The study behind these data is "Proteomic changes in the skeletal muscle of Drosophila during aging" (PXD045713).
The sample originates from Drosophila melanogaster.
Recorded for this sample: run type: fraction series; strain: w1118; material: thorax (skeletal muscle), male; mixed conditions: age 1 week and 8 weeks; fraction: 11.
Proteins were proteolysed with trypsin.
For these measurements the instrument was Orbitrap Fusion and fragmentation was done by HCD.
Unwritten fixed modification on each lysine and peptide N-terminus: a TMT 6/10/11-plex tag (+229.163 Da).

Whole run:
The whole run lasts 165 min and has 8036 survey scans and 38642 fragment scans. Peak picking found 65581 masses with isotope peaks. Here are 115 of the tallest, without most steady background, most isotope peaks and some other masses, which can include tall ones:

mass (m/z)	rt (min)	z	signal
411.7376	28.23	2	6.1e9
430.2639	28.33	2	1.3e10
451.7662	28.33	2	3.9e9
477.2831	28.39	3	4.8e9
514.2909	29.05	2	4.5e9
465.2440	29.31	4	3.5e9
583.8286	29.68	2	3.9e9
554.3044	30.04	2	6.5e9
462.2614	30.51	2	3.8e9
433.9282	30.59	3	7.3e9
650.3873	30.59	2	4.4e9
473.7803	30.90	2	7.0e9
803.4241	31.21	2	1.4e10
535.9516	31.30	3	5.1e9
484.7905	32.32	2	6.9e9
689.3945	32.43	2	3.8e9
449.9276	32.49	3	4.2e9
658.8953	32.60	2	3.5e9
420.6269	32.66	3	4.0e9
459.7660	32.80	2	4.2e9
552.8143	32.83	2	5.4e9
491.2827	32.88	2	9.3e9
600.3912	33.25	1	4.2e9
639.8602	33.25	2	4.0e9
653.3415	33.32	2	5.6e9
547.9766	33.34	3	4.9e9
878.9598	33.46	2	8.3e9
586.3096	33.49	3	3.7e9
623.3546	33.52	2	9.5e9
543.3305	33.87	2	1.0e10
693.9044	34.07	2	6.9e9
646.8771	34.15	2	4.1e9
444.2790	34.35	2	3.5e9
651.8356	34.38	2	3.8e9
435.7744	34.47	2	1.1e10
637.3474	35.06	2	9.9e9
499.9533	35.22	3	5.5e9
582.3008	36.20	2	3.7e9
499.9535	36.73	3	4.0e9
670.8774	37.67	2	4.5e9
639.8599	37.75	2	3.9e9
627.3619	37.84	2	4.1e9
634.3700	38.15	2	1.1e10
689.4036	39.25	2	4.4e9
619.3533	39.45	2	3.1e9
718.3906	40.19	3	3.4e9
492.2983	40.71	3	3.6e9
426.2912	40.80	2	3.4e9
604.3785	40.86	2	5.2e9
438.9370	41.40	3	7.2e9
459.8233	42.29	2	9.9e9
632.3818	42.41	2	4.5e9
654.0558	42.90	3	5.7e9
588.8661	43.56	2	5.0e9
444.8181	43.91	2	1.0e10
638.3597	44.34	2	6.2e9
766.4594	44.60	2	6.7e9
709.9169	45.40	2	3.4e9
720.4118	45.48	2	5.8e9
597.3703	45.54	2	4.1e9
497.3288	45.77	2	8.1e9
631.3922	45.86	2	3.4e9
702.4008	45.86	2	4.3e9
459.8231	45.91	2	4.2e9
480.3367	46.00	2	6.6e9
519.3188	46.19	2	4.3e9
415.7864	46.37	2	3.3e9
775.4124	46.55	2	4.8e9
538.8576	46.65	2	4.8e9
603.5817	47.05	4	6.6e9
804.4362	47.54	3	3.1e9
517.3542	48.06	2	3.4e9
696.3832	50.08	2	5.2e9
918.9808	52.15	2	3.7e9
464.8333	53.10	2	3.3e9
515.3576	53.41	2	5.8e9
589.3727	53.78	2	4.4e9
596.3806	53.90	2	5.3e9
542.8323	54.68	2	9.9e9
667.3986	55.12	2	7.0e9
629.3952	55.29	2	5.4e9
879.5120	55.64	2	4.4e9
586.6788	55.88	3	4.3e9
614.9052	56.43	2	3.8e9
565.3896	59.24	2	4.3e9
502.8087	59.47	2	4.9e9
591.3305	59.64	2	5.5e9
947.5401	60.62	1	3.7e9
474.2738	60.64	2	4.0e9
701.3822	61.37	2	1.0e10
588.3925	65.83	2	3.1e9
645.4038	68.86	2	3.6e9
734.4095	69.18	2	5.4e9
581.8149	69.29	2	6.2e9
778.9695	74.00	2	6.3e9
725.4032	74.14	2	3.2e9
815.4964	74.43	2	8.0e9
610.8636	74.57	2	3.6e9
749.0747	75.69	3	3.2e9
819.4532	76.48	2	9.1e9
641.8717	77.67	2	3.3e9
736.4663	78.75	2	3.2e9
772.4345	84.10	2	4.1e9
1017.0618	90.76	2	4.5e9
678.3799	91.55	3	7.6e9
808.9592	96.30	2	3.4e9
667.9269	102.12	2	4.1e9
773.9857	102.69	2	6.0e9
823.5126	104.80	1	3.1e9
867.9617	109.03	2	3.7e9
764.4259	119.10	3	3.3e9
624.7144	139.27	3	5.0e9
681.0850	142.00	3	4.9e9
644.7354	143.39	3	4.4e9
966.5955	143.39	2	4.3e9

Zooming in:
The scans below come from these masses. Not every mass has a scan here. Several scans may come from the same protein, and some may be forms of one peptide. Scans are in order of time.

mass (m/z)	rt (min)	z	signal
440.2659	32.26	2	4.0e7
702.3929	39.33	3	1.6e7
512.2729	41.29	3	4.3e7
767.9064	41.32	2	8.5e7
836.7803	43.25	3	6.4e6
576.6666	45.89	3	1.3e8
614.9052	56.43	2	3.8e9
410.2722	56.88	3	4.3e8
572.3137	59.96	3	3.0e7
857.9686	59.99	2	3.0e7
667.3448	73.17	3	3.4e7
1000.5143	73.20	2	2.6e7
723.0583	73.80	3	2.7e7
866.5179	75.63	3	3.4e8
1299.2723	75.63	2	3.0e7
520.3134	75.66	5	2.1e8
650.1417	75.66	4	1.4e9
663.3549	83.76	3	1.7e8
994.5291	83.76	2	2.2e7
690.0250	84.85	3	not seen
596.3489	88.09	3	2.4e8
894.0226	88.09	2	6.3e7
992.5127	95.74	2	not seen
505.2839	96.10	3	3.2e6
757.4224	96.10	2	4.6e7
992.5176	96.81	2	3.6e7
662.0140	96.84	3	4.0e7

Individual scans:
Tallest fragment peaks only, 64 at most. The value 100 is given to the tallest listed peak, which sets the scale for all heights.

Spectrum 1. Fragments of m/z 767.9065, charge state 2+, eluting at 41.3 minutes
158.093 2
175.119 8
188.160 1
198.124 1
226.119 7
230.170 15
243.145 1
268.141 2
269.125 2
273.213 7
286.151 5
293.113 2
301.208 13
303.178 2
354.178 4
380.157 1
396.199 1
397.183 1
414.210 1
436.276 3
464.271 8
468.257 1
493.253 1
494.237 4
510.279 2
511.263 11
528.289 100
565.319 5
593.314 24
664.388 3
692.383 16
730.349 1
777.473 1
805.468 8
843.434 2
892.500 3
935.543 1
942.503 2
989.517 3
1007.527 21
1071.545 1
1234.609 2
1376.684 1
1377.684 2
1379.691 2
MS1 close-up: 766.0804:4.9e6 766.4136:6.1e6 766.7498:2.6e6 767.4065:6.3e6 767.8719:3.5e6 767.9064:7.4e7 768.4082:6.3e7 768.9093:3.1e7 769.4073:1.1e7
Peak identities:
- y1, 175.119
- y2, 303.178
- y4, 528.289
- y6, 730.349
- y7, 843.434
- y8, 942.503
- y9, 1071.545
- y10, 1234.609
- b1, 301.208
- b2, 464.271
- b3, 593.314
- b4, 692.383
- b5, 805.468
- b6, 892.500
- b7, 1007.527
- y1-NH3, 158.093
- y2-NH3, 286.151
- y3-NH3, 414.210
- y4-H2O, 510.279
- y4-NH3, 511.263
- b7-H2O, 989.517
- a1, 273.213
- a2, 436.276
- a3, 565.319
- a4, 664.388
- a5, 777.473
- int PQ-CO, 198.124
- int PQ, 226.119
- int YE, 293.113
- int PQQ, 354.178
- cleaved tag, 230.170
Top hit: AYEVLSDPQQR
Probability: 0.99
From: LD27406p (Dmel\CG8531, Q7K0W1)

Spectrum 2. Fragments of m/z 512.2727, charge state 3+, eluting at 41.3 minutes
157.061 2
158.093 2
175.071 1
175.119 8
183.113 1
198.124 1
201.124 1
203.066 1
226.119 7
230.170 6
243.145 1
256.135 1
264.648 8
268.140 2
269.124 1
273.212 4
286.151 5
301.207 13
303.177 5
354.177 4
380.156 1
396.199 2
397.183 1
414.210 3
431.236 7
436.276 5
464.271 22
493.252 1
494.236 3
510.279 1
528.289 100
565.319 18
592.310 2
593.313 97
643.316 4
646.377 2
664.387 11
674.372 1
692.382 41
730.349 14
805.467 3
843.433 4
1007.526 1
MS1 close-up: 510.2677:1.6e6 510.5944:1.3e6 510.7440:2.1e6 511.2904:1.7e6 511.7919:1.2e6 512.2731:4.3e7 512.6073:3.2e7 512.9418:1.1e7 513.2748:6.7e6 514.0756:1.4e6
Same neutral mass as scan 1, in a different charge state and at about the same time. Recurring here: scan 1's b4, b5, b7, y1, y2, y4, y6 and y7.
Peak identities:
- y1, 175.119
- y2, 303.177
- y3, 431.236
- y4, 528.289
- y4²⁺, 264.648
- y5, 643.316
- y6, 730.349
- y7, 843.433
- b1, 301.207
- b2, 464.271
- b3, 593.313
- b4, 692.382
- b5, 805.467
- b7, 1007.526
- y1-NH3, 158.093
- y2-NH3, 286.151
- y3-NH3, 414.210
- y4-H2O, 510.279
- y4-NH3²⁺, 256.135
- b4-H2O, 674.372
- a1, 273.212
- a2, 436.276
- a3, 565.319
- a4, 664.387
- int SD-CO, 175.071
- int LS-H2O, 183.113
- int PQ-CO, 198.124
- int LS, 201.124
- int SD, 203.066
- int PQ, 226.119
- int PQQ, 354.177
- cleaved tag, 230.170
Top hit: AYEVLSDPQQR
Probability: 0.99
From: LD27406p (Dmel\CG8531, Q7K0W1)

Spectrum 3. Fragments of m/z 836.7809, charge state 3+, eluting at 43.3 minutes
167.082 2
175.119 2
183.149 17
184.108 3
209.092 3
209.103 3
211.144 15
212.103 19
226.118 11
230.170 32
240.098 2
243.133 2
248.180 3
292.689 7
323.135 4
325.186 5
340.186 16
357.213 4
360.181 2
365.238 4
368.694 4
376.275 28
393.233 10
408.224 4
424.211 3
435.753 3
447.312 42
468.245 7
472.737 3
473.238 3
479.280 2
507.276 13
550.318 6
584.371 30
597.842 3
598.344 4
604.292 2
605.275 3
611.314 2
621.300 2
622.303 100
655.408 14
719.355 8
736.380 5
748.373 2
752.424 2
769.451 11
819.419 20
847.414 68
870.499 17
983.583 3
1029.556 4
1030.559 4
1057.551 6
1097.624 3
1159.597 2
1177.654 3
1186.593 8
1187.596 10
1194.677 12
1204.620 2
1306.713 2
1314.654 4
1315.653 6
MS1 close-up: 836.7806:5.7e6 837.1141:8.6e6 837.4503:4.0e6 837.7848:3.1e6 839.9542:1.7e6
Peak identities:
- y1, 376.275
- y2, 447.312
- y3, 584.371
- y3²⁺, 292.689
- y4, 655.408
- y5, 769.451
- y6, 870.499
- y6²⁺, 435.753
- y7, 983.583
- y8, 1097.624
- y9, 1194.677
- y9²⁺, 597.842
- b1, 393.233
- b2, 507.276
- b3, 622.303
- b4, 719.355
- b5, 847.414
- b7, 1057.551
- b8, 1186.593
- b9, 1314.654
- y5-NH3, 752.424
- y9-NH3, 1177.654
- b3-H2O, 604.292
- b3-NH3, 605.275
- a1, 365.238
- a2, 479.280
- a5, 819.419
- a7, 1029.556
- int PL-CO, 183.149
- int PN-CO, 184.108
- int AH, 209.103
- int PL, 211.144
- int PN, 212.103
- int PQ, 226.118
- int LE, 243.133
- int PNI, 325.186
- int PLE, 340.186
- int QPLE, 468.245
- int PNITNA, 611.314
- cleaved tag, 230.170
- y9²⁺ 13C, 598.344
- a7 13C, 1030.559
- b8 13C, 1187.596
- b9 13C, 1315.653
Top hit: YNDPQPLEQPNITNAHAK
Probability: 0.99
From: GH27705p (CG5758, Q8MSH1)

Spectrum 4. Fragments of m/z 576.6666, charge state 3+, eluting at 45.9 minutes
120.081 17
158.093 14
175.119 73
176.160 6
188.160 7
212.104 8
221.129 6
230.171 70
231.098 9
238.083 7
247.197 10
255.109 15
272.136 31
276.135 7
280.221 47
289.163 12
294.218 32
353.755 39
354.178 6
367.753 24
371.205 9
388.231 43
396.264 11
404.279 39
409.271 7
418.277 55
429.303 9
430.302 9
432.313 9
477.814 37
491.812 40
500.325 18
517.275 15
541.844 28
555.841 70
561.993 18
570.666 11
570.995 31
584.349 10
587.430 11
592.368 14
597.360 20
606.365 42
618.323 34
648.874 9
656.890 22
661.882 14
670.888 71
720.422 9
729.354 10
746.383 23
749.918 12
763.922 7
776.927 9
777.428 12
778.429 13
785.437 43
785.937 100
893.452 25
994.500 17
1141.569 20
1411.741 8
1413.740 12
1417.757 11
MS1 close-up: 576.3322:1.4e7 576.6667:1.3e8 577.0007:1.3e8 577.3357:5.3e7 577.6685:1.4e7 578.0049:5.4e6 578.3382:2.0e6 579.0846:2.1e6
Peak identities:
- y1, 175.119
- y2, 289.163
- y3, 388.231
- y4, 517.275
- y5, 618.323
- y6, 746.383
- y7, 893.452
- y8, 994.500
- y9, 1141.569
- b1, 587.430
- b1²⁺, 294.218
- b2²⁺, 367.753
- b3²⁺, 418.277
- b4²⁺, 491.812
- b5²⁺, 555.841
- b6²⁺, 606.365
- b7²⁺, 670.888
- b8²⁺, 720.422
- y1-NH3, 158.093
- y2-NH3, 272.136
- y3-NH3, 371.205
- y6-NH3, 729.354
- b3-H2O²⁺, 409.271
- b6-H2O²⁺, 597.360
- b7-H2O²⁺, 661.882
- prec-H2O³⁺, 570.666
- prec-NH3³⁺, 570.995
- int TE, 231.098
- int FQ, 276.135
- Imm-F, 120.081
- cleaved tag, 230.171
Top hit: KFTFQTEVNR
Probability: 0.99
From: Heat shock protein 83 (Gp93, Q9VAY2)

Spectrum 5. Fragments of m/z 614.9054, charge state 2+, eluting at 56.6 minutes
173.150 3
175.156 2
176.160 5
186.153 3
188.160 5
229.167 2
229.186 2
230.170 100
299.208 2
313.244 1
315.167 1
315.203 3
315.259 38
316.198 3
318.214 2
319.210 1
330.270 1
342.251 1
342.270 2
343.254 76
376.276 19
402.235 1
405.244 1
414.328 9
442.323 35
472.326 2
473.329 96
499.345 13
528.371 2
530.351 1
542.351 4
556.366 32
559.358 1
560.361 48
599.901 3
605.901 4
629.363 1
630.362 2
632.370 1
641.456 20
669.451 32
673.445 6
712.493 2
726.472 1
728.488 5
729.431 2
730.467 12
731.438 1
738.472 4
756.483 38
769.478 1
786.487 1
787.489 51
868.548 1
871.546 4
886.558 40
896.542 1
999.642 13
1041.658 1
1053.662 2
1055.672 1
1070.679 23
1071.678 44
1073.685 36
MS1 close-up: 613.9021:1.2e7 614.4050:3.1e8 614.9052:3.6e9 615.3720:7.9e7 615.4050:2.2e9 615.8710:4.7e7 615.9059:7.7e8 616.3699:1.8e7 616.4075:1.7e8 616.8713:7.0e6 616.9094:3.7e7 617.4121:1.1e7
Peak identities:
- y1, 376.276
- y2, 473.329
- y3, 560.361
- y4, 673.445
- y5, 730.467
- y6, 787.489
- y7, 886.558
- b1, 343.254
- b2, 442.323
- b3, 499.345
- b4, 556.366
- b5, 669.451
- b6, 756.483
- y3-H2O, 542.351
- y6-H2O, 769.478
- y7-H2O, 868.548
- b6-H2O, 738.472
- a1, 315.259
- a2, 414.328
- a4, 528.371
- a5, 641.456
- a6, 728.488
- prec-H2O²⁺, 605.901
- int GGIS, 315.167
- cleaved tag, 230.170
Top hit: LVGGISPK
Probability: 0.99
From: Succinate--CoA ligase [ADP/GDP-forming] subunit alpha, mitochondrial (Scsalpha1, Q94522)

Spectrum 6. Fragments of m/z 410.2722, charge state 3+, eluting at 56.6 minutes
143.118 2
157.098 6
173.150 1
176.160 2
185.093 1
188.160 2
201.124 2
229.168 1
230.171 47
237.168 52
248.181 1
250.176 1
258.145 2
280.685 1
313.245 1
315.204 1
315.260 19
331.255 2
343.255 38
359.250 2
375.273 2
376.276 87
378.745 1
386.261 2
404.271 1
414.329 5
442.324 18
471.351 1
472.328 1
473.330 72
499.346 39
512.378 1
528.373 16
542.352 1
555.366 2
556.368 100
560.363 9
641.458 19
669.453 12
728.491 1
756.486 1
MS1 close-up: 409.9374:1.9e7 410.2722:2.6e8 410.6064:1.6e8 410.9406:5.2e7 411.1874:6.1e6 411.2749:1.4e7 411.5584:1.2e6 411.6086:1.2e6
Same neutral mass as scan 5, at another charge and at about the same time. The peaks in common include scan 5's b2, b3, b4, b5, b6, y1, y2 and y3.
Peak identities:
- y1, 376.276
- y2, 473.330
- y2²⁺, 237.168
- y3, 560.363
- y3²⁺, 280.685
- b1, 343.255
- b2, 442.324
- b3, 499.346
- b4, 556.368
- b5, 669.453
- b6, 756.486
- y1-NH3, 359.250
- y3-H2O, 542.352
- a1, 315.260
- a2, 414.329
- a3, 471.351
- a4, 528.373
- a5, 641.458
- a6, 728.491
- prec-H2O³⁺, 404.271
- int VG, 157.098
- int SP, 185.093
- int IS, 201.124
- int GIS, 258.145
- cleaved tag, 230.171
Top hit: LVGGISPK
Probability: 0.99
From: Succinate--CoA ligase [ADP/GDP-forming] subunit alpha, mitochondrial (Scsalpha1, Q94522)

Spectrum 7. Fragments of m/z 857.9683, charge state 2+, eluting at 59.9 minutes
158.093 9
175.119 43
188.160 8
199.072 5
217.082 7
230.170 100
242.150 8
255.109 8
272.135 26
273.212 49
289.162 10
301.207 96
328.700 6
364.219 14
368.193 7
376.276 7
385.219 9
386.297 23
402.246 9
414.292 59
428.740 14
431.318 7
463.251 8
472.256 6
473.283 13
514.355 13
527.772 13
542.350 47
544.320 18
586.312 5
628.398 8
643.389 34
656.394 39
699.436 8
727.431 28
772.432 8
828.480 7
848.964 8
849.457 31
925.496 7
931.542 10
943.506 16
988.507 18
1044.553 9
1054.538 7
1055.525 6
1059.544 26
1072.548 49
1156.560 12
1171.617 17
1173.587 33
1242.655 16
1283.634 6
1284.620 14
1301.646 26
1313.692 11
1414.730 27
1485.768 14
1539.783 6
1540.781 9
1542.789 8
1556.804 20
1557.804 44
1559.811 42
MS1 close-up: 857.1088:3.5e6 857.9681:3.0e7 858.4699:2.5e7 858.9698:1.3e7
Peak identities:
- y1, 175.119
- y2, 289.162
- y3, 402.246
- y4, 473.283
- y5, 544.320
- y6, 643.389
- y7, 772.432
- y9, 988.507
- y10, 1059.544
- y11, 1173.587
- y12, 1301.646
- y13, 1414.730
- b1, 301.207
- b2, 414.292
- b3, 542.350
- b4, 656.394
- b5, 727.431
- b7, 943.506
- b8, 1072.548
- b9, 1171.617
- b10, 1242.655
- b11, 1313.692
- y1-NH3, 158.093
- y2-NH3, 272.135
- y3-NH3, 385.219
- y11-NH3, 1156.560
- y12-H2O, 1283.634
- y12-NH3, 1284.620
- b7-H2O, 925.496
- b8-H2O, 1054.538
- b8-NH3, 1055.525
- a1, 273.212
- a2, 386.297
- a3, 514.355
- a4, 628.398
- a5, 699.436
- a8, 1044.553
- prec-H2O²⁺, 848.964
- prec-NH3²⁺, 849.457
- int ES-H2O, 199.072
- int ES, 217.082
- int LQ, 242.150
- cleaved tag, 230.170
Top hit: ALQNAESEVAALNR
Probability: 0.99
From: Tropomyosin-1, isoforms 33/34 (Tm1, P49455)

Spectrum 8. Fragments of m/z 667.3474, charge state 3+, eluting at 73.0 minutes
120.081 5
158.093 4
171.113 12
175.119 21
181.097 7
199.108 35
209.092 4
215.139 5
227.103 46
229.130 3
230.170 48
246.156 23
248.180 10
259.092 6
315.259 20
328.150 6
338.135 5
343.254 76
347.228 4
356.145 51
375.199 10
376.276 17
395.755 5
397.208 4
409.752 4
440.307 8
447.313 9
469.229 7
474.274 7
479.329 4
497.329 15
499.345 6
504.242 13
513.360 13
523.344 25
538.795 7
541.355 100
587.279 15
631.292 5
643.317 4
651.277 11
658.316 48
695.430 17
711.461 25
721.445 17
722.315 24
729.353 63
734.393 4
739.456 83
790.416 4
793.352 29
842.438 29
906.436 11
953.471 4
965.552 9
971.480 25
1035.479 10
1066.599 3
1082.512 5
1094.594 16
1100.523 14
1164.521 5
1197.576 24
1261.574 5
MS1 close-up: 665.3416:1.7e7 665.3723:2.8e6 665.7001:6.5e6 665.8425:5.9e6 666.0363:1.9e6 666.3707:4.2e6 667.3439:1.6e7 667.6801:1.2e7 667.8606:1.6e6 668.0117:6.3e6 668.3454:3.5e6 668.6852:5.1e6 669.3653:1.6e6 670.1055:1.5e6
Peak identities:
- y1, 175.119
- y2, 246.156
- y3, 375.199
- y4, 504.242
- y5, 651.277
- y6, 722.315
- y7, 793.352
- y8, 906.436
- y9, 1035.479
- y10, 1164.521
- y11, 1261.574
- y11²⁺, 631.292
- b1, 343.254
- b2, 440.307
- b3, 541.355
- b5, 739.456
- b7, 965.552
- b8, 1094.594
- y1-NH3, 158.093
- y2-NH3, 229.130
- y5-CH4SO, 587.279
- y6-CH4SO, 658.316
- y7-CH4SO, 729.353
- y8-CH4SO, 842.438
- y9-CH4SO, 971.480
- y10-CH4SO, 1100.523
- y11-CH4SO, 1197.576
- b3-H2O, 523.344
- b5-H2O, 721.445
- a1, 315.259
- a3, 513.360
- a5, 711.461
- a8, 1066.599
- int PT-CO, 171.113
- int PT-H2O, 181.097
- int PT, 199.108
- int PE-H2O, 209.092
- int PE, 227.103
- int EE, 259.092
- int TPE, 328.150
- int PEE-H2O, 338.135
- int PEE, 356.145
- int PTPT, 397.208
- int PEEL, 469.229
- cleaved tag, 230.170
Top hit: LPTPTPEELAAM(ox)EEAR
Probability: 0.99
From: Tropomyosin-1, isoforms 33/34 (Tm1, P49455)

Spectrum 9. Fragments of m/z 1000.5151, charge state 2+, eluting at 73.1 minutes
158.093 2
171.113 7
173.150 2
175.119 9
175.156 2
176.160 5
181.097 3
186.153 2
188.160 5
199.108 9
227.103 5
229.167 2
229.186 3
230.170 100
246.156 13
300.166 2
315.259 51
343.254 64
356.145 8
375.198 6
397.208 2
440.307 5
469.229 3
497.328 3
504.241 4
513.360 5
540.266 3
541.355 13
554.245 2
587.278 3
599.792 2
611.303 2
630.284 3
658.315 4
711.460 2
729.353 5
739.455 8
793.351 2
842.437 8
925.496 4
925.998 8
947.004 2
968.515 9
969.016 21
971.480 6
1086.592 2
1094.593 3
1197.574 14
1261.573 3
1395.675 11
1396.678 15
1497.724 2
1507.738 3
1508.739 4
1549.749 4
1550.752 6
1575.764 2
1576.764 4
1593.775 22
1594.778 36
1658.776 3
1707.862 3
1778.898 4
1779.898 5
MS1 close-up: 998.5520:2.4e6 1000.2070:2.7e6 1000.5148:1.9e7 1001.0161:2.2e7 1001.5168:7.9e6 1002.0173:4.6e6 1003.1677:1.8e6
Same neutral mass as scan 8, in a different charge state and at about the same time. Recurring here: that scan's b5, b8, y1, y2, y3, y4, y7 and y11.
Peak identities:
- y1, 175.119
- y2, 246.156
- y3, 375.198
- y4, 504.241
- y7, 793.351
- y11, 1261.573
- b1, 343.254
- b2, 440.307
- b3, 541.355
- b5, 739.455
- b8, 1094.593
- y1-NH3, 158.093
- y5-CH4SO, 587.278
- y6-CH4SO, 658.315
- y7-CH4SO, 729.353
- y8-CH4SO, 842.437
- y9-CH4SO, 971.480
- y11-CH4SO, 1197.574
- y13-CH4SO, 1395.675
- y15-CH4SO, 1593.775
- a1, 315.259
- a3, 513.360
- a5, 711.460
- prec-CH4SO²⁺, 968.515
- int PEE, 356.145
- int PTPT, 397.208
- int PEEL, 469.229
- int PEELA, 540.266
- int PTPEE, 554.245
- int PEELAA, 611.303
- cleaved tag, 230.170
- prec-CH4SO²⁺ 13C, 969.016
- y13-CH4SO 13C, 1396.678
- y15-CH4SO 13C, 1594.778
Top hit: LPTPTPEELAAM(ox)EEAR
Probability: 0.99
From: Tropomyosin-1, isoforms 33/34 (Tm1, P49455)

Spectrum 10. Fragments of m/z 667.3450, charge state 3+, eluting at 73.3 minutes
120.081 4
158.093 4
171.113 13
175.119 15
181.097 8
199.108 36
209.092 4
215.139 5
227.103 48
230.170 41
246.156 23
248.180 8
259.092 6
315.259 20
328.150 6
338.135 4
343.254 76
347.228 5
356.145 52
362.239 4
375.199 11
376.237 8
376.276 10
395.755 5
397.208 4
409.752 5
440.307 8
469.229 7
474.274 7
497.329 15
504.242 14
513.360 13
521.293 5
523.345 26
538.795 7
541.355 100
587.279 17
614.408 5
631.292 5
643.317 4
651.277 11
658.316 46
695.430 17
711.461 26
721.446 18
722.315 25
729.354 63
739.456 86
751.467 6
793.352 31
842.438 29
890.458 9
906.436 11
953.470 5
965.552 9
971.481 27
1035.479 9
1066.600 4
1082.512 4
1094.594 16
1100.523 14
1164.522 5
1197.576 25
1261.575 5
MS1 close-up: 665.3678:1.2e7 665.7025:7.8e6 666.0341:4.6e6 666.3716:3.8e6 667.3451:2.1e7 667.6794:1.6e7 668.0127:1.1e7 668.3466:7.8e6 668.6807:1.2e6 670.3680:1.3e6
The same neutral mass as scan 9, at another charge and at about the same time. Shared peaks include scan 9's b5, b8, y1, y2, y3, y4, y7 and y11.
Peak identities:
- y1, 175.119
- y2, 246.156
- y3, 375.199
- y4, 504.242
- y5, 651.277
- y6, 722.315
- y7, 793.352
- y8, 906.436
- y9, 1035.479
- y10, 1164.522
- y11, 1261.575
- y11²⁺, 631.292
- b1, 343.254
- b2, 440.307
- b3, 541.355
- b5, 739.456
- b7, 965.552
- b8, 1094.594
- y1-NH3, 158.093
- y5-CH4SO, 587.279
- y6-CH4SO, 658.316
- y7-CH4SO, 729.354
- y8-CH4SO, 842.438
- y9-CH4SO, 971.481
- y10-CH4SO, 1100.523
- y11-CH4SO, 1197.576
- b3-H2O, 523.345
- b5-H2O, 721.446
- a1, 315.259
- a3, 513.360
- a5, 711.461
- a8, 1066.600
- int PT-CO, 171.113
- int PT-H2O, 181.097
- int PT, 199.108
- int PE-H2O, 209.092
- int PE, 227.103
- int EE, 259.092
- int TPE, 328.150
- int PEE-H2O, 338.135
- int PEE, 356.145
- int PTPT, 397.208
- int PEEL, 469.229
- cleaved tag, 230.170
Top hit: LPTPTPEELAAM(ox)EEAR
Probability: 0.99
From: Tropomyosin-1, isoforms 33/34 (Tm1, P49455)

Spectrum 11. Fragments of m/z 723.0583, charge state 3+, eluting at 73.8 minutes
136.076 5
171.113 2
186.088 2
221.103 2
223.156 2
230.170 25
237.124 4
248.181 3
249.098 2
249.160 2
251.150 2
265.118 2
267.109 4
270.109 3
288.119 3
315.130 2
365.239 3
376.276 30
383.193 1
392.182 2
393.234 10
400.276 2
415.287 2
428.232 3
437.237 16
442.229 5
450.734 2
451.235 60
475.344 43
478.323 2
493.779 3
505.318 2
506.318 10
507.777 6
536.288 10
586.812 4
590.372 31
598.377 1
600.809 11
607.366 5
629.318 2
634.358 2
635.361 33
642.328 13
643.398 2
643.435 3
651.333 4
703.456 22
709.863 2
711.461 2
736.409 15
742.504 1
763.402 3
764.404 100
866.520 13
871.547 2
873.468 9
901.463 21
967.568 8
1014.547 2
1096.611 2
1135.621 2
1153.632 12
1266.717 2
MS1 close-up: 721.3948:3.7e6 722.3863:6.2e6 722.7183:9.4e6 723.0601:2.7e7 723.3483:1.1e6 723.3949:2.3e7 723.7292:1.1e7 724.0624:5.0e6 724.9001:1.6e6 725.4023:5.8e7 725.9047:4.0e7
Peak identities:
- y1, 376.276
- y2, 475.344
- y3, 590.372
- y4, 703.456
- y5, 866.520
- y6, 967.568
- y7, 1096.611
- y8, 1153.632
- y9, 1266.717
- b1, 393.234
- b2, 506.318
- b3, 635.361
- b4, 764.404
- b5, 901.463
- b5²⁺, 451.235
- b6, 1014.547
- b6²⁺, 507.777
- b7²⁺, 536.288
- b8²⁺, 600.809
- b9²⁺, 651.333
- y8-H2O, 1135.621
- b5-H2O²⁺, 442.229
- b9-H2O²⁺, 642.328
- a1, 365.239
- a2, 478.323
- a3, 607.366
- a4, 736.409
- a5, 873.468
- int IG, 171.113
- int HI-CO, 223.156
- int TY-CO, 237.124
- int EH-H2O, 249.098
- int HI, 251.150
- int TY, 265.118
- int EH, 267.109
- int GET-H2O, 270.109
- int GET, 288.119
- int YLD, 392.182
- Imm-Y, 136.076
- cleaved tag, 230.170
Top hit: YLEEHIGETYLDVK
Probability: 0.99
From: Smallminded, isoform A (smid, Q9VS62)

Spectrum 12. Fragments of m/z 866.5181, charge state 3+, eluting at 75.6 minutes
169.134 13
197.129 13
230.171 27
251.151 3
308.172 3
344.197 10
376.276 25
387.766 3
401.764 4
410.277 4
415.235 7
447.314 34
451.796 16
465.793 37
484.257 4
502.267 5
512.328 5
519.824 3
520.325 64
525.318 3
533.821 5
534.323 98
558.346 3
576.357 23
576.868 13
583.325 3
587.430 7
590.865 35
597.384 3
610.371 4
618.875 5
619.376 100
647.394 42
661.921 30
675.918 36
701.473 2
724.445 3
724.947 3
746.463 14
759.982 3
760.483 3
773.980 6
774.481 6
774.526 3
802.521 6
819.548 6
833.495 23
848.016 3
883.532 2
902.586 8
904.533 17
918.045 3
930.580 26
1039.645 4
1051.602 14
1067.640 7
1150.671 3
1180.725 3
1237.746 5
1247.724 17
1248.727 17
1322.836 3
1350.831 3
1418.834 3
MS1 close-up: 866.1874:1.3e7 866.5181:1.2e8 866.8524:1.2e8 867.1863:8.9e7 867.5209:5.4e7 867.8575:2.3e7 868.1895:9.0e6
Peak identities:
- y1, 376.276
- y2, 447.314
- y3, 576.357
- y4, 647.394
- y5, 746.463
- y6, 833.495
- y7, 904.533
- y8, 1051.602
- y9, 1150.671
- y10, 1247.724
- b1, 587.430
- b3, 701.473
- b4, 802.521
- b4²⁺, 401.764
- b5, 930.580
- b5²⁺, 465.793
- b6, 1067.640
- b6²⁺, 534.323
- b7, 1180.725
- b7²⁺, 590.865
- b8, 1237.746
- b8²⁺, 619.376
- b9, 1350.831
- b9²⁺, 675.918
- b10²⁺, 724.445
- b11²⁺, 773.980
- y3-H2O, 558.346
- b6-H2O²⁺, 525.318
- b8-H2O²⁺, 610.371
- a4, 774.526
- a5, 902.586
- a6, 1039.645
- a9, 1322.836
- int PV-CO, 169.134
- int PV, 197.129
- int HL, 251.151
- int HLG, 308.172
- int PVF, 344.197
- int PVFA, 415.235
- int PVFAS, 502.267
- cleaved tag, 230.171
- b10²⁺ 13C, 724.947
- b11²⁺ 13C, 774.481
- y10 13C, 1248.727
Top hit: KGGTQHLGLPVFASVAEAK
Probability: 0.99
From: Succinate--CoA ligase [ADP/GDP-forming] subunit alpha, mitochondrial (Scsalpha1, Q94522)

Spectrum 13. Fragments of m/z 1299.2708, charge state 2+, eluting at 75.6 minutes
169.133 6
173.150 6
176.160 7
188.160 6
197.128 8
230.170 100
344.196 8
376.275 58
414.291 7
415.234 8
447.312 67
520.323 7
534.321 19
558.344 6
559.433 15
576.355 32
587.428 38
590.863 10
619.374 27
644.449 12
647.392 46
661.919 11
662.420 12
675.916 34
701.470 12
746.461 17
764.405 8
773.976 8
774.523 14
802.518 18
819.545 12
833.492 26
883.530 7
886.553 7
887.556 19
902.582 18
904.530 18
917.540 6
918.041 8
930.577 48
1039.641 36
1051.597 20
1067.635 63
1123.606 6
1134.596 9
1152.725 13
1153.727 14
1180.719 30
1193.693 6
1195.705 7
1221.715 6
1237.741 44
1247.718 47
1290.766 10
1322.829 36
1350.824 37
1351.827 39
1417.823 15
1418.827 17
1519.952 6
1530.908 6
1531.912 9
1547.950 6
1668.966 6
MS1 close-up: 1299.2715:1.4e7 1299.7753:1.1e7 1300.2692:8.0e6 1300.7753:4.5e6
Same neutral mass as scan 12, at another charge and at about the same time. The peaks in common include that scan's y2, y3, y4, y5, y6, y7, y8 and y10.
Peak identities:
- y1, 376.275
- y2, 447.312
- y3, 576.355
- y4, 647.392
- y5, 746.461
- y6, 833.492
- y7, 904.530
- y8, 1051.597
- y10, 1247.718
- y12, 1417.823
- y13, 1530.908
- b1, 587.428
- b2, 644.449
- b3, 701.470
- b4, 802.518
- b5, 930.577
- b6, 1067.635
- b7, 1180.719
- b8, 1237.741
- b9, 1350.824
- b9²⁺, 675.916
- b11²⁺, 773.976
- y3-H2O, 558.344
- b14-H2O²⁺, 917.540
- a1, 559.433
- a4, 774.523
- a5, 902.582
- a6, 1039.641
- a7, 1152.725
- a9, 1322.829
- prec-NH3²⁺, 1290.766
- int PV-CO, 169.133
- int PV, 197.128
- int PVF, 344.196
- int PVFA, 415.234
- cleaved tag, 230.170
- b14-H2O²⁺ 13C, 918.041
- a7 13C, 1153.727
- b9 13C, 1351.827
- y12 13C, 1418.827
- y13 13C, 1531.912
Top hit: KGGTQHLGLPVFASVAEAK
Probability: 0.99
From: Succinate--CoA ligase [ADP/GDP-forming] subunit alpha, mitochondrial (Scsalpha1, Q94522)

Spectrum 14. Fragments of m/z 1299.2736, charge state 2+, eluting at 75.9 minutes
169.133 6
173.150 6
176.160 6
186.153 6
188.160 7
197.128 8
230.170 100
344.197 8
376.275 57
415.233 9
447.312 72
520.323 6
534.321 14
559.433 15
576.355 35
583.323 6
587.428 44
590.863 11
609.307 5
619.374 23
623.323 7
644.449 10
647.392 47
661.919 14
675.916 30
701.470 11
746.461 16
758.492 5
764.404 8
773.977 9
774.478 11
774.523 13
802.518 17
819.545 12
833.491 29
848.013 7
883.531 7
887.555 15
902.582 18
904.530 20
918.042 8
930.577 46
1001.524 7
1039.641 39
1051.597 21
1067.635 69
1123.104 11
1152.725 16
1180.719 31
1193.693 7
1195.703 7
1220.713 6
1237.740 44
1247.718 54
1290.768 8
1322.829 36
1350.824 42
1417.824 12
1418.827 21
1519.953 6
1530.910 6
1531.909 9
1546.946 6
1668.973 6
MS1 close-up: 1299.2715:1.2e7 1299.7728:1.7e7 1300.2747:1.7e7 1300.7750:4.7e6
The same neutral mass as scan 12, in a different charge state and at about the same time. Recurring here: that scan's y2, y3, y4, y5, y6, y7, y8 and y10.
Peak identities:
- y1, 376.275
- y2, 447.312
- y3, 576.355
- y4, 647.392
- y5, 746.461
- y6, 833.491
- y7, 904.530
- y8, 1051.597
- y10, 1247.718
- y12, 1417.824
- y13, 1530.910
- b1, 587.428
- b2, 644.449
- b3, 701.470
- b4, 802.518
- b5, 930.577
- b6, 1067.635
- b7, 1180.719
- b8, 1237.740
- b9, 1350.824
- b9²⁺, 675.916
- b11, 1546.946
- b11²⁺, 773.977
- b8-NH3, 1220.713
- a1, 559.433
- a4, 774.523
- a5, 902.582
- a6, 1039.641
- a7, 1152.725
- a9, 1322.829
- prec-NH3²⁺, 1290.768
- int PV-CO, 169.133
- int PV, 197.128
- int PVF, 344.197
- int PVFA, 415.233
- cleaved tag, 230.170
- b11²⁺ 13C, 774.478
- y12 13C, 1418.827
- y13 13C, 1531.909
Top hit: KGGTQHLGLPVFASVAEAK
Probability: 0.99
From: Succinate--CoA ligase [ADP/GDP-forming] subunit alpha, mitochondrial (Scsalpha1, Q94522)

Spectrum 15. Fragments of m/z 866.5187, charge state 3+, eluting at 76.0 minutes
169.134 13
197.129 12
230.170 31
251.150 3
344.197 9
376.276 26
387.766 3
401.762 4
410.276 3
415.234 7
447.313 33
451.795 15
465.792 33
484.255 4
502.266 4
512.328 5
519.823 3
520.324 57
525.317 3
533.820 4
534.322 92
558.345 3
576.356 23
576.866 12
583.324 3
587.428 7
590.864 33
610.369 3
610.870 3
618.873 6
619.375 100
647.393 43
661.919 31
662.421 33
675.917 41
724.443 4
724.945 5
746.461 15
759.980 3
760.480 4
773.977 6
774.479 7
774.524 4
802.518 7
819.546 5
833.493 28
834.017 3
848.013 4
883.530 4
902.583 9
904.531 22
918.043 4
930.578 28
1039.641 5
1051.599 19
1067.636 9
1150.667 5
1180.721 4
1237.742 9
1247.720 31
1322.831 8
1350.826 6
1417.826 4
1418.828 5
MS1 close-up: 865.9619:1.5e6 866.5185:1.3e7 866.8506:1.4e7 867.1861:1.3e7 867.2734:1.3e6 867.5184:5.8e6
The same neutral mass as scan 14, at another charge and at about the same time. Shared peaks include that scan's y3, y4, y5, y6, y7, y8, y10 and y12.
Peak identities:
- y1, 376.276
- y2, 447.313
- y3, 576.356
- y4, 647.393
- y5, 746.461
- y6, 833.493
- y7, 904.531
- y8, 1051.599
- y9, 1150.667
- y10, 1247.720
- y12, 1417.826
- b1, 587.428
- b4, 802.518
- b4²⁺, 401.762
- b5, 930.578
- b5²⁺, 465.792
- b6, 1067.636
- b6²⁺, 534.322
- b7, 1180.721
- b7²⁺, 590.864
- b8, 1237.742
- b8²⁺, 619.375
- b9, 1350.826
- b9²⁺, 675.917
- b10²⁺, 724.443
- b11²⁺, 773.977
- y3-H2O, 558.345
- b6-H2O²⁺, 525.317
- b8-H2O²⁺, 610.369
- a4, 774.524
- a5, 902.583
- a6, 1039.641
- a9, 1322.831
- int PV-CO, 169.134
- int PV, 197.129
- int HL, 251.150
- int PVF, 344.197
- int PVFA, 415.234
- int PVFAS, 502.266
- cleaved tag, 230.170
- b8-H2O²⁺ 13C, 610.870
- b10²⁺ 13C, 724.945
- b11²⁺ 13C, 774.479
- y12 13C, 1418.828
Top hit: KGGTQHLGLPVFASVAEAK
Probability: 0.99
From: Succinate--CoA ligase [ADP/GDP-forming] subunit alpha, mitochondrial (Scsalpha1, Q94522)

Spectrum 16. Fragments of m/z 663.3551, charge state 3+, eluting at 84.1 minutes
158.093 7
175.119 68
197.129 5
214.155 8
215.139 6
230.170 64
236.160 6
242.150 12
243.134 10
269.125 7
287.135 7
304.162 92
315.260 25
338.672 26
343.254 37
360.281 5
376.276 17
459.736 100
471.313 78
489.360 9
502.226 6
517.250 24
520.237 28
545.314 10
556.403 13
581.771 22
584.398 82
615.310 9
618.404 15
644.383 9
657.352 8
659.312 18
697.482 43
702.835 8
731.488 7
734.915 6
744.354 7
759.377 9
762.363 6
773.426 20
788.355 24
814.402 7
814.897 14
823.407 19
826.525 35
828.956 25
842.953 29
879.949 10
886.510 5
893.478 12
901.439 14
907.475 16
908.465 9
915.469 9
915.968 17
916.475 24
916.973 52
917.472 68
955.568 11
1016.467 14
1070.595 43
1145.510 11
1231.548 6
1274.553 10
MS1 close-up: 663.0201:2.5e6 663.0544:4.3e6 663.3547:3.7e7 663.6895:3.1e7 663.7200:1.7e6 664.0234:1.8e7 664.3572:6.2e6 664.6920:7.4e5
Peak identities:
- y1, 175.119
- y2, 304.162
- y4, 520.237
- y5²⁺, 338.672
- y7²⁺, 459.736
- y8²⁺, 517.250
- y9²⁺, 581.771
- y11²⁺, 702.835
- y12²⁺, 759.377
- y13²⁺, 823.407
- b1, 343.254
- b2, 471.313
- b3, 584.398
- b4, 697.482
- b5, 826.525
- b6, 955.568
- b7, 1070.595
- b10²⁺, 734.915
- b12²⁺, 842.953
- b13²⁺, 907.475
- y1-NH3, 158.093
- y2-NH3, 287.135
- y4-H2O, 502.226
- y5-NH3, 659.312
- y6-NH3, 788.355
- y7-NH3, 901.439
- y8-NH3, 1016.467
- y9-NH3, 1145.510
- y10-NH3, 1274.553
- y13-H2O²⁺, 814.402
- y13-NH3²⁺, 814.897
- a1, 315.260
- a3, 556.403
- prec-H2O³⁺, 657.352
- int QL-CO, 214.155
- int LE-CO, 215.139
- int QL, 242.150
- int LE, 243.134
- cleaved tag, 230.170
Top hit: IQLLEEDLERSEER
Probability: 0.99
From: Tropomyosin-1, isoforms 33/34 (Tm1, P49455)

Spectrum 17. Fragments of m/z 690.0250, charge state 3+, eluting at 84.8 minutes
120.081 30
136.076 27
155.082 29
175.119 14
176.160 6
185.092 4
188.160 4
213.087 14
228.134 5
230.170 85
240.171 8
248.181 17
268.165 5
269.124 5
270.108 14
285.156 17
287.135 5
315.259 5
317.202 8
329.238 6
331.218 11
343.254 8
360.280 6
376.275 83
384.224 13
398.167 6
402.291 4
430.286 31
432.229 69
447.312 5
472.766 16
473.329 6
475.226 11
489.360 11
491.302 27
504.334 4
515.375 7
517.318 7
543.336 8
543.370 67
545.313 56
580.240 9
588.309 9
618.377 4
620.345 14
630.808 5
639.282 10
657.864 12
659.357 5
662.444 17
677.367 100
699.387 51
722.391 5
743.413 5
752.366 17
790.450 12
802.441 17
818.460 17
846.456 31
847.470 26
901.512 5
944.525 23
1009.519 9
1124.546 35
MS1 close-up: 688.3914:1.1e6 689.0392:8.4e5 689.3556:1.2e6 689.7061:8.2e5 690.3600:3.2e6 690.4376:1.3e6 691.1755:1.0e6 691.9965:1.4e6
Peak identities:
- y1, 376.275
- y2, 491.302
- y3, 620.345
- y4, 677.367
- y5, 790.450
- y6, 847.470
- y7, 944.525
- y7²⁺, 472.766
- b1, 317.202
- b2, 432.229
- b3, 545.313
- b5, 699.387
- b6, 846.456
- b7, 1009.519
- b8, 1124.546
- y4-H2O, 659.357
- a3, 517.318
- a6, 818.460
- int PG, 155.082
- int DP-CO, 185.092
- int DP, 213.087
- int GIG, 228.134
- int LPG, 268.165
- int DPG, 270.108
- int PGFYD, 580.240
- Imm-F, 120.081
- Imm-Y, 136.076
- cleaved tag, 230.170
Top hit: SDLPGFYDPGIGEDK
Probability: 0.99
From: LD27406p (Dmel\CG8531, Q7K0W1)

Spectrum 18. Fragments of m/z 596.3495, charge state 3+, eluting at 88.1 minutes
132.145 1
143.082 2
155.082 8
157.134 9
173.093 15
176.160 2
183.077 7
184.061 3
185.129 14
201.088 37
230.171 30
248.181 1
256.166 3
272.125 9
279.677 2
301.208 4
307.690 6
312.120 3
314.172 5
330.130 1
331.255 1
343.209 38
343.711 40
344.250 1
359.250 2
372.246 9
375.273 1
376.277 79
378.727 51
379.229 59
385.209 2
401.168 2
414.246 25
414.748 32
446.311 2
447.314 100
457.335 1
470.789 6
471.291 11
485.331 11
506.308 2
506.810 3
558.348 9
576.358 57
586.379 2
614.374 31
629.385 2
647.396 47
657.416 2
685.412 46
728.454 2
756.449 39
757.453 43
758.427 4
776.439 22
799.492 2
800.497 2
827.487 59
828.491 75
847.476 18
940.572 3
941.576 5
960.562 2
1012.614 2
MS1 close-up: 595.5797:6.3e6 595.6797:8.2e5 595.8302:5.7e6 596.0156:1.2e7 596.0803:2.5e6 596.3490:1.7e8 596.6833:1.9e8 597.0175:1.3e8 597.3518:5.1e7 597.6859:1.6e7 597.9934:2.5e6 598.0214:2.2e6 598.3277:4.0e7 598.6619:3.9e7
Peak identities:
- y1, 376.277
- y2, 447.314
- y3, 576.358
- y4, 647.396
- y5, 776.439
- y6, 847.476
- y7, 960.562
- b1, 301.208
- b2, 372.246
- b3, 485.331
- b4, 614.374
- b5, 685.412
- b6, 756.449
- b7, 827.487
- b8, 940.572
- y1-NH3, 359.250
- y3-H2O, 558.348
- y3-H2O²⁺, 279.677
- y4-H2O, 629.385
- y5-H2O, 758.427
- a2, 344.250
- a3, 457.335
- a4, 586.379
- a5, 657.416
- a6, 728.454
- a7, 799.492
- int AA, 143.082
- int AL-CO, 157.134
- int EA-CO, 173.093
- int EA-H2O, 183.077
- int AL, 185.129
- int EA, 201.088
- int AAI, 256.166
- int EAA, 272.125
- int EAE-H2O, 312.120
- int ALE, 314.172
- int EAE, 330.130
- int ALEA, 385.209
- int AEAE, 401.168
- cleaved tag, 230.171
Top hit: AALEAAAIAEAEAK
Probability: 0.99
From: a variant or close relative of Tropomyosin-1, isoforms 33/34 (Tm1, P49455)

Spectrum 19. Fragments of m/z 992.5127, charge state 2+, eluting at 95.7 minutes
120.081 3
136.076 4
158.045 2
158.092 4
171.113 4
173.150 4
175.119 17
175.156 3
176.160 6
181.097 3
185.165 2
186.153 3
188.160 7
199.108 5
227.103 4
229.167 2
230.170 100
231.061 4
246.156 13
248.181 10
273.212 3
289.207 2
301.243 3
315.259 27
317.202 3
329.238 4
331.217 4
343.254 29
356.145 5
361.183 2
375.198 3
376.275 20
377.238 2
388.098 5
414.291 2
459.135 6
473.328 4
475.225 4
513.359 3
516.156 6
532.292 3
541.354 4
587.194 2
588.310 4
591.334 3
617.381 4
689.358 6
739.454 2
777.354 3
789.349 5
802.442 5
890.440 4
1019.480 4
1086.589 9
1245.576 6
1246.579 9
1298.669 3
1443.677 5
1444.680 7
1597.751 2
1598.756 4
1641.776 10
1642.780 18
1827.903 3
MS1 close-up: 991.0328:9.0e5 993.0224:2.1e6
Against scan 10, this peptide measures about 16.00 Da lighter. Recurring here: that scan's b1, b3, b5, y1, y2 and y3. Moved by the same mass: scan 10's y7 to 777.354, y8 to 890.440, y9 to 1019.480, y11 to 1245.576.
Peak identities:
- y1, 175.119
- y2, 246.156
- y3, 375.198
- y7, 777.354
- y8, 890.440
- y9, 1019.480
- y11, 1245.576
- y13, 1443.677
- y15, 1641.776
- b1, 343.254
- b3, 541.354
- b5, 739.454
- y1-NH3, 158.092
- a1, 315.259
- a3, 513.359
- int PEE, 356.145
- cleaved tag, 230.170
- y11 13C, 1246.579
- y13 13C, 1444.680
- y15 13C, 1642.780
Top hit: LPTPTPEELAAMEEAR
Probability: 0.99
From: Tropomyosin-1, isoforms 33/34 (Tm1, P49455)

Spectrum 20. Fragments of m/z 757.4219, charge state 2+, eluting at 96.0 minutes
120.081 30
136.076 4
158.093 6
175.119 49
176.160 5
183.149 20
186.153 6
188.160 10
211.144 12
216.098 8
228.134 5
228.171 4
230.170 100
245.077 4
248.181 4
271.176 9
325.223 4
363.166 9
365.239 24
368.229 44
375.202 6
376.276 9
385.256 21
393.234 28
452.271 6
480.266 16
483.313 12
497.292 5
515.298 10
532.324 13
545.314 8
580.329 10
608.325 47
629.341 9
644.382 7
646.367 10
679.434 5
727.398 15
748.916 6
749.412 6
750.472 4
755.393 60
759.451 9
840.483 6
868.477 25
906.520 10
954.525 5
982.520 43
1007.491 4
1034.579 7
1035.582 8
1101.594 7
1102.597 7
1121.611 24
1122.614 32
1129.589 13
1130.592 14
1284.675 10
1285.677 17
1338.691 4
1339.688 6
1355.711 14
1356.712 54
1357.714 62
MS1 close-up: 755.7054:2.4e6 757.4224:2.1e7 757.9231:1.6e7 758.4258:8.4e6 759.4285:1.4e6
Peak identities:
- y1, 175.119
- y3, 385.256
- y4, 532.324
- y5, 646.367
- y6, 759.451
- y7, 906.520
- y8, 1034.579
- y9, 1121.611
- b1, 393.234
- b2, 480.266
- b3, 608.325
- b4, 755.393
- b5, 868.477
- b6, 982.520
- b7, 1129.589
- y1-NH3, 158.093
- y2-NH3, 271.176
- y3-NH3, 368.229
- y4-NH3, 515.298
- y5-NH3, 629.341
- a1, 365.239
- a2, 452.271
- a3, 580.329
- a4, 727.398
- a5, 840.483
- a6, 954.525
- a7, 1101.594
- prec-NH3²⁺, 748.916
- int PI-CO, 183.149
- int PI, 211.144
- int SQ, 216.098
- int IN, 228.134
- int SQF, 363.166
- int FIN, 375.202
- Imm-F, 120.081
- Imm-Y, 136.076
- cleaved tag, 230.170
- prec-NH3²⁺ 13C, 749.412
- y8 13C, 1035.582
- a7 13C, 1102.597
- y9 13C, 1122.614
- b7 13C, 1130.592
Top hit: YSQFINFPIR
Probability: 0.99
From: Heat shock protein 83 (Gp93, Q9VAY2)

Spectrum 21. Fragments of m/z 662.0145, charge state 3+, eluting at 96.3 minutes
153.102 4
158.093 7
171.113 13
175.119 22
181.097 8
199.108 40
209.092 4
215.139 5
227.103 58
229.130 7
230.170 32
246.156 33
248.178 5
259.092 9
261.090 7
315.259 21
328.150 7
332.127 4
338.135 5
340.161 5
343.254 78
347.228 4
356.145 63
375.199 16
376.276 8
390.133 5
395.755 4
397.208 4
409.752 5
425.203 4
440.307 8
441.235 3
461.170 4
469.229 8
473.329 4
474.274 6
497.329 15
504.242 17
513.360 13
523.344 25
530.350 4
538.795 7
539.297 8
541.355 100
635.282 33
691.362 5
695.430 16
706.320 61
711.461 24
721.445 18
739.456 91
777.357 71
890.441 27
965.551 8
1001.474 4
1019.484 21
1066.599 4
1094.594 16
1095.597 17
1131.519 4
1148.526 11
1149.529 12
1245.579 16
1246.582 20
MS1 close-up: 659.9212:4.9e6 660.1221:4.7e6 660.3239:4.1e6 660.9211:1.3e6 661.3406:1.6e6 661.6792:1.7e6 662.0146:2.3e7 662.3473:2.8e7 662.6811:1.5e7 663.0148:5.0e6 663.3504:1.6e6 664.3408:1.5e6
The same neutral mass as scan 19, in a different charge state. Shared peaks include that scan's b5, y1, y2, y3, y7, y8, y9 and y11.
Peak identities:
- y1, 175.119
- y2, 246.156
- y3, 375.199
- y4, 504.242
- y5, 635.282
- y6, 706.320
- y7, 777.357
- y8, 890.441
- y9, 1019.484
- y10, 1148.526
- y11, 1245.579
- b1, 343.254
- b2, 440.307
- b3, 541.355
- b5, 739.456
- b7, 965.551
- b8, 1094.594
- y1-NH3, 158.093
- y2-NH3, 229.130
- y9-H2O, 1001.474
- b3-H2O, 523.344
- b5-H2O, 721.445
- a1, 315.259
- a3, 513.360
- a5, 711.461
- a8, 1066.599
- int PT-CO, 171.113
- int PT-H2O, 181.097
- int PT, 199.108
- int PE-H2O, 209.092
- int PE, 227.103
- int EE, 259.092
- int ME, 261.090
- int TPE, 328.150
- int AME, 332.127
- int PEE-H2O, 338.135
- int PEE, 356.145
- int MEE, 390.133
- int PTPT, 397.208
- int PTPE, 425.203
- int AMEE, 461.170
- int PEEL, 469.229
- cleaved tag, 230.170
- b8 13C, 1095.597
- y10 13C, 1149.529
- y11 13C, 1246.582
Top hit: LPTPTPEELAAMEEAR
Probability: 0.99
From: Tropomyosin-1, isoforms 33/34 (Tm1, P49455)

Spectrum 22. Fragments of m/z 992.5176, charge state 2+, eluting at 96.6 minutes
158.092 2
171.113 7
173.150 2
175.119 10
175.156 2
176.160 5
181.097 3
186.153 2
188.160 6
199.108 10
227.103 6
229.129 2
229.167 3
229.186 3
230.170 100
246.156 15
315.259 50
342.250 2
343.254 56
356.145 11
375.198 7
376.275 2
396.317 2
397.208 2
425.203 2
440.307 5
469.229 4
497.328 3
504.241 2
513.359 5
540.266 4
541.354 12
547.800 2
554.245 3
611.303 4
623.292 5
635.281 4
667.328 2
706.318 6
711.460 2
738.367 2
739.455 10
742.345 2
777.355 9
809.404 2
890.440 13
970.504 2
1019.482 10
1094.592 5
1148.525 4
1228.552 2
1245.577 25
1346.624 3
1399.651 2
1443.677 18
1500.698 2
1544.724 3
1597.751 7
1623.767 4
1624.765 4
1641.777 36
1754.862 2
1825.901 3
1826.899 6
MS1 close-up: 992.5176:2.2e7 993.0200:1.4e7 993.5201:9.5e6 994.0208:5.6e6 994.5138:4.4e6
Same neutral mass as scan 21, in a different charge state and at about the same time. The peaks in common include that scan's y4, y5, y6, y7, y8, y9, y10 and y11.
Peak identities:
- y1, 175.119
- y2, 246.156
- y3, 375.198
- y4, 504.241
- y5, 635.281
- y6, 706.318
- y7, 777.355
- y8, 890.440
- y9, 1019.482
- y10, 1148.525
- y11, 1245.577
- y11²⁺, 623.292
- y12, 1346.624
- y13, 1443.677
- y14, 1544.724
- y15, 1641.777
- b1, 343.254
- b2, 440.307
- b3, 541.354
- b5, 739.455
- b8, 1094.592
- y1-NH3, 158.092
- y2-NH3, 229.129
- y11-NH3, 1228.552
- y15-H2O, 1623.767
- y15-NH3, 1624.765
- a1, 315.259
- a3, 513.359
- a5, 711.460
- int PT-CO, 171.113
- int PT-H2O, 181.097
- int PT, 199.108
- int PE, 227.103
- int PEE, 356.145
- int PTPT, 397.208
- int PTPE, 425.203
- int PEEL, 469.229
- int PEELA, 540.266
- int PTPEE, 554.245
- int PEELAA, 611.303
- int PTPEEL, 667.328
- cleaved tag, 230.170
Top hit: LPTPTPEELAAMEEAR
Probability: 0.99
From: Tropomyosin-1, isoforms 33/34 (Tm1, P49455)

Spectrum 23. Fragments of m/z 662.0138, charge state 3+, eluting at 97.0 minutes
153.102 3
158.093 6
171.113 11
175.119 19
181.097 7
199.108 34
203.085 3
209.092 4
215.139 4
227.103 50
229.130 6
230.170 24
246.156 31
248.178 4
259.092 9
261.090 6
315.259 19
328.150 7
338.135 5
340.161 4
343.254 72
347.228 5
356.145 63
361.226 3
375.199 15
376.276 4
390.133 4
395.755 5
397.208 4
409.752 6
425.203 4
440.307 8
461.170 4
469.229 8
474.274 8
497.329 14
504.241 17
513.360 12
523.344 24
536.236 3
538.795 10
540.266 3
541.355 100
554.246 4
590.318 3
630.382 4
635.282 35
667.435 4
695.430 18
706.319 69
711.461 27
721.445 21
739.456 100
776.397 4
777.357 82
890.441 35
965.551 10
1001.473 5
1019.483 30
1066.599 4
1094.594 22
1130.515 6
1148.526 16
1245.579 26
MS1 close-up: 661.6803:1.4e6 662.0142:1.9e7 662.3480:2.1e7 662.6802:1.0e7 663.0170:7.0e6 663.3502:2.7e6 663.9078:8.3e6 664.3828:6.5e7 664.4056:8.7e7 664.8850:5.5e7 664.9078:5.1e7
The same neutral mass as scan 22, at another charge and at about the same time. Shared peaks include that scan's y4, y5, y6, y7, y8, y9, y10 and y11.
Peak identities:
- y1, 175.119
- y2, 246.156
- y3, 375.199
- y4, 504.241
- y5, 635.282
- y6, 706.319
- y7, 777.357
- y8, 890.441
- y9, 1019.483
- y10, 1148.526
- y11, 1245.579
- b1, 343.254
- b2, 440.307
- b3, 541.355
- b5, 739.456
- b7, 965.551
- b8, 1094.594
- y1-NH3, 158.093
- y2-NH3, 229.130
- y9-H2O, 1001.473
- y10-H2O, 1130.515
- b3-H2O, 523.344
- b5-H2O, 721.445
- a1, 315.259
- a3, 513.360
- a5, 711.461
- a8, 1066.599
- int PT-CO, 171.113
- int PT-H2O, 181.097
- int PT, 199.108
- int AM, 203.085
- int PE-H2O, 209.092
- int PE, 227.103
- int EE, 259.092
- int ME, 261.090
- int TPE, 328.150
- int PEE-H2O, 338.135
- int PEE, 356.145
- int MEE, 390.133
- int PTPT, 397.208
- int PTPE, 425.203
- int AMEE, 461.170
- int PEEL, 469.229
- int PEELA, 540.266
- int PTPEE, 554.246
- cleaved tag, 230.170
Top hit: LPTPTPEELAAMEEAR
Probability: 0.99
From: Tropomyosin-1, isoforms 33/34 (Tm1, P49455)

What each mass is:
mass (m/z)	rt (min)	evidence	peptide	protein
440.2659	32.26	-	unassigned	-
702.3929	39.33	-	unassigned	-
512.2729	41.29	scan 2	AYEVLSDPQQR	LD27406p (Q7K0W1)
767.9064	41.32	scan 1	AYEVLSDPQQR	LD27406p (Q7K0W1)
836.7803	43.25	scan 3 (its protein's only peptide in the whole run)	YNDPQPLEQPNITNAHAK	GH27705p (Q8MSH1) (rests on one peptide)
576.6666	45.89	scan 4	KFTFQTEVNR	Gp93
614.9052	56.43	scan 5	LVGGISPK	Scsalpha1
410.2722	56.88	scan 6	LVGGISPK	Scsalpha1
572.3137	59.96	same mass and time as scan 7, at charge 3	ALQNAESEVAALNR	Tm1
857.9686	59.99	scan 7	ALQNAESEVAALNR	Tm1
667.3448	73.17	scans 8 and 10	LPTPTPEELAAM(ox)EEAR	Tm1
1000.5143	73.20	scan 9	LPTPTPEELAAM(ox)EEAR	Tm1
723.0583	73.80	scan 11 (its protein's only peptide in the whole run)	YLEEHIGETYLDVK	smid (rests on one peptide)
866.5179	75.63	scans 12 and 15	KGGTQHLGLPVFASVAEAK	Scsalpha1
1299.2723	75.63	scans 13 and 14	KGGTQHLGLPVFASVAEAK	Scsalpha1
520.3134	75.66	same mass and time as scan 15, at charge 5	KGGTQHLGLPVFASVAEAK	Scsalpha1
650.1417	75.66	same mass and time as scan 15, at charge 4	KGGTQHLGLPVFASVAEAK	Scsalpha1
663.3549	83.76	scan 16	IQLLEEDLERSEER	Tm1
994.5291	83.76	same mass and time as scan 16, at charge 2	IQLLEEDLERSEER	Tm1
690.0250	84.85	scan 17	SDLPGFYDPGIGEDK	LD27406p (Q7K0W1)
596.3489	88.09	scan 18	AALEAAAIAEAEAK	a variant or close relative of Tm1
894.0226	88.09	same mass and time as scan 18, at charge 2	AALEAAAIAEAEAK	a variant or close relative of Tm1
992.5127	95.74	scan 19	LPTPTPEELAAMEEAR	Tm1
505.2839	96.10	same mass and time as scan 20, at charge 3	YSQFINFPIR	Gp93
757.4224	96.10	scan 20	YSQFINFPIR	Gp93
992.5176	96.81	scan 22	LPTPTPEELAAMEEAR	Tm1
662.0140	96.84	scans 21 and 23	LPTPTPEELAAMEEAR	Tm1

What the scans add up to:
- Scans 1, 2 and 17: 2 peptides of LD27406p (Dmel\CG8531, Q7K0W1). These scans cover residues 66-76 and 498-512 of its 545 residues.
- Scans 4 and 20: 2 peptides of Heat shock protein 83 (Gp93, Q9VAY2). These scans cover residues 74-83 and 271-280 of its 787 residues.
- Scans 5, 6, 12, 13, 14 and 15: 2 peptides of Succinate--CoA ligase [ADP/GDP-forming] subunit alpha, mitochondrial (Scsalpha1, Q94522). These scans cover residues 64-90 of its 328 residues.
- Scans 7, 8, 9, 10, 16, 18, 19, 21, 22 and 23: 4 peptides of Tropomyosin-1, isoforms 33/34 (Tm1, P49455) or of its close relatives.